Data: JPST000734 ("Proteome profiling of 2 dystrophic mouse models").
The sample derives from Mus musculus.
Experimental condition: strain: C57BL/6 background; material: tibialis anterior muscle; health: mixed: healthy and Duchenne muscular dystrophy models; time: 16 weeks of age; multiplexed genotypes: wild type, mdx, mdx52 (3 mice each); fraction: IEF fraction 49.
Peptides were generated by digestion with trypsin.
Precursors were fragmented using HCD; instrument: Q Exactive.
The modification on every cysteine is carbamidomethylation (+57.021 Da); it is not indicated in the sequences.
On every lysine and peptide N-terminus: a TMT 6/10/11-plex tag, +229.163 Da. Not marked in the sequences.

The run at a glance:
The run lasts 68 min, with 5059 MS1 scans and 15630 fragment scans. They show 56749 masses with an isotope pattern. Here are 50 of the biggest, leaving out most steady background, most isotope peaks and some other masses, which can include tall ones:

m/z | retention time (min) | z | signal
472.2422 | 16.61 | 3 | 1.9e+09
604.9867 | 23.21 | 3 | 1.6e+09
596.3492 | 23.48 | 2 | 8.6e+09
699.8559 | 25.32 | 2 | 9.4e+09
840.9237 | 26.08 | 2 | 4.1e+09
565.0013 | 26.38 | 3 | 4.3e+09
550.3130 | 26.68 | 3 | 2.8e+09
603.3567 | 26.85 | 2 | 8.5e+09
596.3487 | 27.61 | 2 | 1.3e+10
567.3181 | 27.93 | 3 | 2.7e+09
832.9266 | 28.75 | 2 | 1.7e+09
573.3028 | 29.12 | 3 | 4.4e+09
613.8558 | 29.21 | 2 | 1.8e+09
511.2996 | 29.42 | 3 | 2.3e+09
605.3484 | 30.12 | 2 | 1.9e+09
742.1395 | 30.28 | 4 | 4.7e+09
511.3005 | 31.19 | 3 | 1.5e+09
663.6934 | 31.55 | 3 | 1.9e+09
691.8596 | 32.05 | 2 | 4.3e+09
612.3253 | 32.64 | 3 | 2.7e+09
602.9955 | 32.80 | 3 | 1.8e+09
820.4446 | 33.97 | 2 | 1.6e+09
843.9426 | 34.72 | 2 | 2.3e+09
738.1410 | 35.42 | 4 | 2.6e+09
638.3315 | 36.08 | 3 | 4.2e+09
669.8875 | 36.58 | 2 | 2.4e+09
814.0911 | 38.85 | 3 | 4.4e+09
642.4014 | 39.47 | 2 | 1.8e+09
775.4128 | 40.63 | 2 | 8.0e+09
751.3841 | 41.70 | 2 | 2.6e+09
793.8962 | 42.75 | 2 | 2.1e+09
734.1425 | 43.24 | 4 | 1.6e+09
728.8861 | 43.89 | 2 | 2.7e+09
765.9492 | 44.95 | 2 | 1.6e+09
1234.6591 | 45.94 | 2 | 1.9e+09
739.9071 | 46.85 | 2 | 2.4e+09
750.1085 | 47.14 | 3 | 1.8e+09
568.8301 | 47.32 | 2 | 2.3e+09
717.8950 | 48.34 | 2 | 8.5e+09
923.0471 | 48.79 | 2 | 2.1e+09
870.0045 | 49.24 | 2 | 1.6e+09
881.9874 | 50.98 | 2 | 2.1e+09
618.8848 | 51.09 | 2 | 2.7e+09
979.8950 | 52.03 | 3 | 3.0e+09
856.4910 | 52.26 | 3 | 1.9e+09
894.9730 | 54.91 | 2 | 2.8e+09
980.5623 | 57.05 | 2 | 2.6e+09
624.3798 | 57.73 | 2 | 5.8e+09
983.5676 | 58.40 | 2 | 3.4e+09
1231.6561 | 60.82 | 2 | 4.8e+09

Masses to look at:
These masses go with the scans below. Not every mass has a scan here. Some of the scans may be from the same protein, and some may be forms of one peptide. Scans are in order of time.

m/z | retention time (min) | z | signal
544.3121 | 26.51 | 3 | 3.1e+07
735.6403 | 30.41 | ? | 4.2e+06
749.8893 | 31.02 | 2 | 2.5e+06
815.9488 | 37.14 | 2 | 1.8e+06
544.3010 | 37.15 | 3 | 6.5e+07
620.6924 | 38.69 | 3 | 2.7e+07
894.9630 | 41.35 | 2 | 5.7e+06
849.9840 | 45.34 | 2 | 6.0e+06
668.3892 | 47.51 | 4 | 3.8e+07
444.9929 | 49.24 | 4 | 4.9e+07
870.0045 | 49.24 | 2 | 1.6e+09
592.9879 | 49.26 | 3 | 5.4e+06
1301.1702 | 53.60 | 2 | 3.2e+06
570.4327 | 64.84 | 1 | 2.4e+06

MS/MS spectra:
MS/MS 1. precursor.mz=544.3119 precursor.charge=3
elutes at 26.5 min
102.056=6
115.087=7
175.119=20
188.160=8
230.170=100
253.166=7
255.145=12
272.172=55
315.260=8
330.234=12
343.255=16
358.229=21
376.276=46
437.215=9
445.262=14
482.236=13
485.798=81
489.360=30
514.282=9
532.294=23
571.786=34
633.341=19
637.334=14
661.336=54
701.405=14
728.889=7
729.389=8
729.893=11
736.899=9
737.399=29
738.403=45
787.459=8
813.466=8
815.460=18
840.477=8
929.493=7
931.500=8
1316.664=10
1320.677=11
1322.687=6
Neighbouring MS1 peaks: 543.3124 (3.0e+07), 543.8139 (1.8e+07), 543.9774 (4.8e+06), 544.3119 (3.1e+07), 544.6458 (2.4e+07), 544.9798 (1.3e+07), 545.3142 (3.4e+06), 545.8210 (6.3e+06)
Likeliest peptide: QSSEIRDD[-18.0106]IK, fair, 80%; else QSSEIRD[-18.0106]DIK, speculative, 5%
The fragments leave the site open.
From: Nebulin (Neb, A0A571BF58)
Assigned peaks, taking the likeliest candidate:
102.056=6 (imm E)
115.087=7 (n/a)
175.119=20 (n/a)
188.160=8 (n/a)
230.170=100 (whole tag)
253.166=7 (n/a)
255.145=12 (n/a)
272.172=55 (n/a)
315.260=8 (n/a)
330.234=12 (a1)
343.255=16 (n/a)
358.229=21 (b1)
376.276=46 (y1)
437.215=9 (n/a)
445.262=14 (b2)
482.236=13 (internal IRDD[-18.0106])
485.798=81 (y6^2)
489.360=30 (y2)
514.282=9 (b3-18)
532.294=23 (b3)
571.786=34 (b8^2)
633.341=19 (a4)
637.334=14 (n/a)
661.336=54 (b4)
701.405=14 (y4)
728.889=7 (n/a)
729.389=8 (n/a)
729.893=11 (n/a)
736.899=9 (n/a)
737.399=29 (n/a)
738.403=45 (n/a)
787.459=8 (n/a)
813.466=8 (n/a)
815.460=18 (n/a)
840.477=8 (y5-17)
929.493=7 (n/a)
931.500=8 (n/a)
1316.664=10 (n/a)
1320.677=11 (n/a)
1322.687=6 (n/a)

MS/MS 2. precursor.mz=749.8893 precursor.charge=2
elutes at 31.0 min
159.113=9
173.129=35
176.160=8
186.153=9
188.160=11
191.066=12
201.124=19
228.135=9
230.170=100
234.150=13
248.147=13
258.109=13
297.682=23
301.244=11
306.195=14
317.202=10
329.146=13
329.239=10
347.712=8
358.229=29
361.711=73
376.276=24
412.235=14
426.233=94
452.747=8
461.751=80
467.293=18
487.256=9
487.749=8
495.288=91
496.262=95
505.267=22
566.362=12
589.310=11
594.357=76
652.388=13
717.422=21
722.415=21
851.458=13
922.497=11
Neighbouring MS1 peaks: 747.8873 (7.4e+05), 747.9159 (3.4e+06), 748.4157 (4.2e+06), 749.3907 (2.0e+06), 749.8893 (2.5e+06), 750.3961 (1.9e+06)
Likeliest peptide: QHVQEASVSLGD, firm, 99%
From: Exosome complex component RRP41 (Exosc4, Q921I9)
Assigned peaks:
159.113=9 (n/a)
173.129=35 (internal SL-28)
176.160=8 (n/a)
186.153=9 (n/a)
188.160=11 (n/a)
191.066=12 (y2)
201.124=19 (internal SL)
228.135=9 (internal VQ)
230.170=100 (whole tag)
234.150=13 (n/a)
248.147=13 (n/a)
258.109=13 (internal QE)
297.682=23 (n/a)
301.244=11 (n/a)
306.195=14 (n/a)
317.202=10 (n/a)
329.146=13 (internal QEA)
329.239=10 (n/a)
347.712=8 (n/a)
358.229=29 (b1)
361.711=73 (n/a)
376.276=24 (n/a)
412.235=14 (n/a)
426.233=94 (n/a)
452.747=8 (b6-18^2)
461.751=80 (b6^2)
467.293=18 (a2)
487.256=9 (n/a)
487.749=8 (n/a)
495.288=91 (b2)
496.262=95 (b7-18^2)
505.267=22 (b7^2)
566.362=12 (a3)
589.310=11 (b9-18^2)
594.357=76 (b3)
652.388=13 (n/a)
717.422=21 (n/a)
722.415=21 (b4)
851.458=13 (b5)
922.497=11 (b6)

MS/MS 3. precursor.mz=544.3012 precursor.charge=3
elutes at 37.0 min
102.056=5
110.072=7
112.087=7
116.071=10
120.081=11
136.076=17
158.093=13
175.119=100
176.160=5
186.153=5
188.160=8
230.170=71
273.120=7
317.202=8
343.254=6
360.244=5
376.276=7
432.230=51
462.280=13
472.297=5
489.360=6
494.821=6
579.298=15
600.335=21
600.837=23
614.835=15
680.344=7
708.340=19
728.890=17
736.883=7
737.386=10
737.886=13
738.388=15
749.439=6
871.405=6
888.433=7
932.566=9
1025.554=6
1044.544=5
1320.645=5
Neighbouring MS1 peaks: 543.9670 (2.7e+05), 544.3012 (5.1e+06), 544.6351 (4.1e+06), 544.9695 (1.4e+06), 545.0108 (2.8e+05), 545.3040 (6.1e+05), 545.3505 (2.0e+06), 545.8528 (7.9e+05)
Likeliest peptide: SDFEYKLDR, firm, 99%
From: Nebulin (Neb, A0A571BF58)
Assigned peaks:
102.056=5 (imm E)
110.072=7 (n/a)
112.087=7 (imm R-17)
116.071=10 (n/a)
120.081=11 (imm F)
136.076=17 (imm Y)
158.093=13 (y1-17)
175.119=100 (y1)
176.160=5 (n/a)
186.153=5 (n/a)
188.160=8 (n/a)
230.170=71 (whole tag)
273.120=7 (y2-17)
317.202=8 (b1)
343.254=6 (n/a)
360.244=5 (n/a)
376.276=7 (n/a)
432.230=51 (b2)
462.280=13 (y5^2)
472.297=5 (n/a)
489.360=6 (n/a)
494.821=6 (n/a)
579.298=15 (b3)
600.335=21 (y7^2)
600.837=23 (y7^2 13C)
614.835=15 (b6^2)
680.344=7 (a4)
708.340=19 (b4)
728.890=17 (b8^2)
736.883=7 (n/a)
737.386=10 (n/a)
737.886=13 (n/a)
738.388=15 (n/a)
749.439=6 (internal YKLD)
871.405=6 (b5)
888.433=7 (n/a)
932.566=9 (n/a)
1025.554=6 (n/a)
1044.544=5 (n/a)
1320.645=5 (n/a)

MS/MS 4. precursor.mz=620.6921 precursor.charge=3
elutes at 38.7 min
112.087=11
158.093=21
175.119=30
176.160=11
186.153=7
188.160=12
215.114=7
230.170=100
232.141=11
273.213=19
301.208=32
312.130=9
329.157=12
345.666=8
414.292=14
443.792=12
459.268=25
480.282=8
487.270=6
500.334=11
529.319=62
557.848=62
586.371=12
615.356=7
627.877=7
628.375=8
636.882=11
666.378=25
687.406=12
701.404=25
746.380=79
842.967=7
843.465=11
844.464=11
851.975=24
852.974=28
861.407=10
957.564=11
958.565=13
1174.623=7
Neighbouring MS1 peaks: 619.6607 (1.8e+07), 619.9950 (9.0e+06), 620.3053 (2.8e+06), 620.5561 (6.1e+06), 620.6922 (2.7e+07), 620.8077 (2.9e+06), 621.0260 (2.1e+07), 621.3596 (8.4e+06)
Likeliest peptide: ALDKLDGTEINGR, firm, 99%
From: Serine/arginine-rich splicing factor 6 (Srsf6, Q3TWW8)
Assigned peaks:
112.087=11 (imm R-17)
158.093=21 (y1-17)
175.119=30 (y1)
176.160=11 (n/a)
186.153=7 (n/a)
188.160=12 (n/a)
215.114=7 (y2-17)
230.170=100 (whole tag)
232.141=11 (y2)
273.213=19 (a1)
301.208=32 (b1)
312.130=9 (n/a)
329.157=12 (y3-17)
345.666=8 (n/a)
414.292=14 (b2)
443.792=12 (b4^2)
459.268=25 (y4)
480.282=8 (n/a)
487.270=6 (n/a)
500.334=11 (b5^2)
529.319=62 (b3)
557.848=62 (b6^2)
586.371=12 (n/a)
615.356=7 (n/a)
627.877=7 (b8-18^2)
628.375=8 (b8-17^2)
636.882=11 (b8^2)
666.378=25 (y10^2)
687.406=12 (n/a)
701.404=25 (b9^2)
746.380=79 (y7)
842.967=7 (n/a)
843.465=11 (n/a)
844.464=11 (n/a)
851.975=24 (n/a)
852.974=28 (n/a)
861.407=10 (y8)
957.564=11 (n/a)
958.565=13 (n/a)
1174.623=7 (n/a)

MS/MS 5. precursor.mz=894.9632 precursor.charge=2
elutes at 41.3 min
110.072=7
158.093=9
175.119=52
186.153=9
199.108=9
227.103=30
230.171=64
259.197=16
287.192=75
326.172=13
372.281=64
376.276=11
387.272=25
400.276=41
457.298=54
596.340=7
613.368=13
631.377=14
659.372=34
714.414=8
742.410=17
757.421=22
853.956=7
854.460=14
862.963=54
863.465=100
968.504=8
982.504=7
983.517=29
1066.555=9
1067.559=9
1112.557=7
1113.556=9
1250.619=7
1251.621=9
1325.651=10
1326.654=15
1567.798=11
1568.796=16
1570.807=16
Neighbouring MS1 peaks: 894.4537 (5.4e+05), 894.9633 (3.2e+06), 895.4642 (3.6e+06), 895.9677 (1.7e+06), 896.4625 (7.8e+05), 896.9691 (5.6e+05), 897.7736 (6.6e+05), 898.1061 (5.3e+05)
Likeliest peptide: GIGW[+15.9949]M[+15.9949]PEGSPEVLR, good, 90%
From: Nebulin (Neb, A0A571BF58)
Assigned peaks:
110.072=7 (n/a)
158.093=9 (y1-17)
175.119=52 (y1)
186.153=9 (n/a)
199.108=9 (internal PE-28)
227.103=30 (internal PE)
230.171=64 (whole tag)
259.197=16 (a1)
287.192=75 (b1)
326.172=13 (internal PEV)
372.281=64 (a2)
376.276=11 (n/a)
387.272=25 (y3)
400.276=41 (b2)
457.298=54 (b3)
596.340=7 (y5-17)
613.368=13 (y5)
631.377=14 (a4)
659.372=34 (b4)
714.414=8 (n/a)
742.410=17 (b5-64)
757.421=22 (y7)
853.956=7 (n/a)
854.460=14 (n/a)
862.963=54 (p-64^2)
863.465=100 (p-64^2 13C)
968.504=8 (b7-64)
982.504=7 (n/a)
983.517=29 (y9)
1066.555=9 (y10-64)
1067.559=9 (y10-64 13C)
1112.557=7 (b9-64)
1113.556=9 (b9-64 13C)
1250.619=7 (n/a)
1251.621=9 (n/a)
1325.651=10 (y12-64)
1326.654=15 (y12-64 13C)
1567.798=11 (n/a)
1568.796=16 (n/a)
1570.807=16 (n/a)

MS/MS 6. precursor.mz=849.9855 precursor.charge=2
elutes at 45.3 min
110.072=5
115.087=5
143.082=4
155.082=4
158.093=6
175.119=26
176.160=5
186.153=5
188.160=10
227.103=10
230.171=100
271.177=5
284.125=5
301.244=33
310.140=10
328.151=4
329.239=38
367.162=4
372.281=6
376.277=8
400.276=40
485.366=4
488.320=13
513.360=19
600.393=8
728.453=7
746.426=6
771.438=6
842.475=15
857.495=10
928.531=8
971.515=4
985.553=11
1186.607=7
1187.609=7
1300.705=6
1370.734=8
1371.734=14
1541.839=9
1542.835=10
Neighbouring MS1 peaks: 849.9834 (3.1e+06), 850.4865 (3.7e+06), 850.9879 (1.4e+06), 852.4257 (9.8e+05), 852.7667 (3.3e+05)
Likeliest peptide: VALSQEAGPETVLR, firm, 99%
From: RUS family member 1 (Rusf1, Q91W34)
Assigned peaks:
110.072=5 (n/a)
115.087=5 (n/a)
143.082=4 (n/a)
155.082=4 (internal GP)
158.093=6 (y1-17)
175.119=26 (y1)
176.160=5 (n/a)
186.153=5 (n/a)
188.160=10 (n/a)
227.103=10 (internal PE)
230.171=100 (whole tag)
271.177=5 (y2-17)
284.125=5 (internal GPE)
301.244=33 (a1)
310.140=10 (internal PET-18)
328.151=4 (internal PET)
329.239=38 (b1)
367.162=4 (n/a)
372.281=6 (a2)
376.277=8 (n/a)
400.276=40 (b2)
485.366=4 (a3)
488.320=13 (y4)
513.360=19 (b3)
600.393=8 (b4)
728.453=7 (b5)
746.426=6 (n/a)
771.438=6 (y7)
842.475=15 (y8)
857.495=10 (b6)
928.531=8 (b7)
971.515=4 (y9)
985.553=11 (b8)
1186.607=7 (y11)
1187.609=7 (y11 13C)
1300.705=6 (n/a)
1370.734=8 (y13)
1371.734=14 (y13 13C)
1541.839=9 (n/a)
1542.835=10 (n/a)

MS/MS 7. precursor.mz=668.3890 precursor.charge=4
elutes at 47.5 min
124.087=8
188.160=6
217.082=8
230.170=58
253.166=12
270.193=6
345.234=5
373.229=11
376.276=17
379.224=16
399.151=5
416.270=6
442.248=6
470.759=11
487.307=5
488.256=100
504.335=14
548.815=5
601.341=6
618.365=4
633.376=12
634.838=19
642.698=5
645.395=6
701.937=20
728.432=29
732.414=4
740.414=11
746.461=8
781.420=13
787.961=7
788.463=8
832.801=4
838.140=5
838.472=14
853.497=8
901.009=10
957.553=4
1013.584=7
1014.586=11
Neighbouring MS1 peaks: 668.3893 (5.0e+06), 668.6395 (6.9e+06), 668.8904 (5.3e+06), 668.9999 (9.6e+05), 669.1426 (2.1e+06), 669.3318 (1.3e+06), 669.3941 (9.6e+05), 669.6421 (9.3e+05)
Likeliest peptide: E[+14.0157]DLRLPEGDLGKEIEQK, good, 90%
From: Eukaryotic translation initiation factor 5A-1 (Eif5a, P63242)
Assigned peaks:
124.087=8 (n/a)
188.160=6 (n/a)
217.082=8 (n/a)
230.170=58 (whole tag)
253.166=12 (n/a)
270.193=6 (internal LR)
345.234=5 (a1)
373.229=11 (b1)
376.276=17 (y1)
379.224=16 (b4^2)
399.151=5 (internal PEGD)
416.270=6 (n/a)
442.248=6 (n/a)
470.759=11 (n/a)
487.307=5 (y2-17)
488.256=100 (b2)
504.335=14 (y2)
548.815=5 (b7^2)
601.341=6 (b3)
618.365=4 (n/a)
633.376=12 (y3)
634.838=19 (b9^2)
642.698=5 (n/a)
645.395=6 (y7^2)
701.937=20 (y8^2)
728.432=29 (y15^3)
732.414=4 (n/a)
740.414=11 (b4-17)
746.461=8 (y4)
781.420=13 (n/a)
787.961=7 (y10^2)
788.463=8 (y10^2 13C)
832.801=4 (n/a)
838.140=5 (n/a)
838.472=14 (n/a)
853.497=8 (b5-17)
901.009=10 (y12^2)
957.553=4 (y13^2)
1013.584=7 (n/a)
1014.586=11 (n/a)

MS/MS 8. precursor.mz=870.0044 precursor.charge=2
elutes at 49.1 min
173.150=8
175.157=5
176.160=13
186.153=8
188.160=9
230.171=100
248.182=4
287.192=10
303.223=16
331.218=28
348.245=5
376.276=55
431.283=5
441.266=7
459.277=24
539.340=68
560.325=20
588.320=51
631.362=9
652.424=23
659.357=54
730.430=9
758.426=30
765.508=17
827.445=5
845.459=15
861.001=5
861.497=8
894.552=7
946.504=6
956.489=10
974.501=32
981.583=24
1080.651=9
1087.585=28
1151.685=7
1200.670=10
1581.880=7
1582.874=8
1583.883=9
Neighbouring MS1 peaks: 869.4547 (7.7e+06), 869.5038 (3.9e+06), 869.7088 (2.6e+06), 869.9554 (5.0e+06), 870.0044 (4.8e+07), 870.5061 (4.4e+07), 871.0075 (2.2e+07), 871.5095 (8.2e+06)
Likeliest peptide: TQEAVSELIYK, firm, 99%
From: Nebulin (Neb, A0A571BF58)
Assigned peaks:
173.150=8 (n/a)
175.157=5 (n/a)
176.160=13 (n/a)
186.153=8 (n/a)
188.160=9 (n/a)
230.171=100 (whole tag)
248.182=4 (n/a)
287.192=10 (n/a)
303.223=16 (a1)
331.218=28 (b1)
348.245=5 (n/a)
376.276=55 (y1)
431.283=5 (a2)
441.266=7 (b2-18)
459.277=24 (b2)
539.340=68 (y2)
560.325=20 (a3)
588.320=51 (b3)
631.362=9 (a4)
652.424=23 (y3)
659.357=54 (b4)
730.430=9 (a5)
758.426=30 (b5)
765.508=17 (y4)
827.445=5 (b6-18)
845.459=15 (b6)
861.001=5 (p-18^2)
861.497=8 (p-17^2)
894.552=7 (y5)
946.504=6 (a7)
956.489=10 (b7-18)
974.501=32 (b7)
981.583=24 (y6)
1080.651=9 (y7)
1087.585=28 (b8)
1151.685=7 (y8)
1200.670=10 (b9)
1581.880=7 (n/a)
1582.874=8 (n/a)
1583.883=9 (n/a)

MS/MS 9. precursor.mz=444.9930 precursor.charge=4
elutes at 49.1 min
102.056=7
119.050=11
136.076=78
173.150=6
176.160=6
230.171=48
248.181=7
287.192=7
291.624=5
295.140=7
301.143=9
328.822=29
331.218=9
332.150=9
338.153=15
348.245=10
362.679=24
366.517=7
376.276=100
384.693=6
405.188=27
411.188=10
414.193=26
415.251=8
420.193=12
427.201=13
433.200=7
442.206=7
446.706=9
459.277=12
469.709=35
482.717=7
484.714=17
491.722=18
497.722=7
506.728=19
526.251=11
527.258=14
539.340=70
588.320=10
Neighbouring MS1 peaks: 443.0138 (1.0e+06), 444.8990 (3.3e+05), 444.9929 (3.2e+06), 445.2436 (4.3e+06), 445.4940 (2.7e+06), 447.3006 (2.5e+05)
Compared with scan 8, this peptide measures about 37.95 Da heavier. Recurring here: scan 8's b1, b2, b3, y1 and y2.
Likeliest peptide: TQEAVSELIYK with a calcium ion in place of two protons (+37.947 Da) (unlocalised), good, 90%
From: Nebulin (Neb, A0A571BF58)
Assigned peaks:
102.056=7 (imm E)
119.050=11 (n/a)
136.076=78 (imm Y)
173.150=6 (n/a)
176.160=6 (n/a)
230.171=48 (whole tag)
248.181=7 (n/a)
287.192=7 (n/a)
291.624=5 (n/a)
295.140=7 (n/a)
301.143=9 (n/a)
328.822=29 (n/a)
331.218=9 (b1)
332.150=9 (n/a)
338.153=15 (n/a)
348.245=10 (n/a)
362.679=24 (n/a)
366.517=7 (n/a)
376.276=100 (y1)
384.693=6 (n/a)
405.188=27 (n/a)
411.188=10 (n/a)
414.193=26 (n/a)
415.251=8 (n/a)
420.193=12 (n/a)
427.201=13 (n/a)
433.200=7 (n/a)
442.206=7 (n/a)
446.706=9 (n/a)
459.277=12 (b2)
469.709=35 (n/a)
482.717=7 (n/a)
484.714=17 (n/a)
491.722=18 (n/a)
497.722=7 (n/a)
506.728=19 (n/a)
526.251=11 (n/a)
527.258=14 (n/a)
539.340=70 (y2)
588.320=10 (b3)

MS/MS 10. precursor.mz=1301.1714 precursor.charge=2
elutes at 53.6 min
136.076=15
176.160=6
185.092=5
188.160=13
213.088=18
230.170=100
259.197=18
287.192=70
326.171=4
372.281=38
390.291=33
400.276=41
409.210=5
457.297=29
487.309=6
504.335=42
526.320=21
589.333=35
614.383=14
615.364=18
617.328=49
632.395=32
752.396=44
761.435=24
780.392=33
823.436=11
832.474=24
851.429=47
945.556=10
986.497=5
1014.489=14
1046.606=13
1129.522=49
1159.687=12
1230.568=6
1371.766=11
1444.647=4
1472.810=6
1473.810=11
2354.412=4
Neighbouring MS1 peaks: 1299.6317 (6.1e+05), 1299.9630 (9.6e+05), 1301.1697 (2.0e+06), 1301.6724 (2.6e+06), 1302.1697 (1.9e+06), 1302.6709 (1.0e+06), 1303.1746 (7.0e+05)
Likeliest peptide: none found

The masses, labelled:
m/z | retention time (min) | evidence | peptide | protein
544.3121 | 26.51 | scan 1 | QSSEIRDD[-18.0106]IK (site uncertain) | Neb
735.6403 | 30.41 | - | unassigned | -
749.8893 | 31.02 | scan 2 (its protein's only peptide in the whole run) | QHVQEASVSLGD | Exosc4 (rests on one peptide)
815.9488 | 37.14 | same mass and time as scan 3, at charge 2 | SDFEYKLDR | Neb
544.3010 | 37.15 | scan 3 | SDFEYKLDR | Neb
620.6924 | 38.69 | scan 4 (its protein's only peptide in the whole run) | ALDKLDGTEINGR | Srsf6 (rests on one peptide)
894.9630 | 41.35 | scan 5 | GIGW[+15.9949]M[+15.9949]PEGSPEVLR | Neb
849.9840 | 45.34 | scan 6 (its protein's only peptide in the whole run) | VALSQEAGPETVLR | Rusf1 (rests on one peptide)
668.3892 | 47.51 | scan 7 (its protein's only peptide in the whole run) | E[+14.0157]DLRLPEGDLGKEIEQK | Eif5a (rests on one peptide)
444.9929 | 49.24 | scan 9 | TQEAVSELIYK with a calcium ion in place of two protons (+37.947 Da); the site is not settled | Neb
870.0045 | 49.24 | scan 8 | TQEAVSELIYK | Neb
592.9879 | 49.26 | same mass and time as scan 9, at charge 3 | TQEAVSELIYK with a calcium ion in place of two protons (+37.947 Da) (unlocalised) | Neb
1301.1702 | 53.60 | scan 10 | unassigned | -
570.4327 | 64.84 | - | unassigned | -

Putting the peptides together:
- Scans 1, 3, 5, 8 and 9: 4 peptides of Nebulin (Neb, A0A571BF58). These scans cover residues 4603-4616, 4894-4903, 5771-5781 and 6337-6345 of its 7523 residues.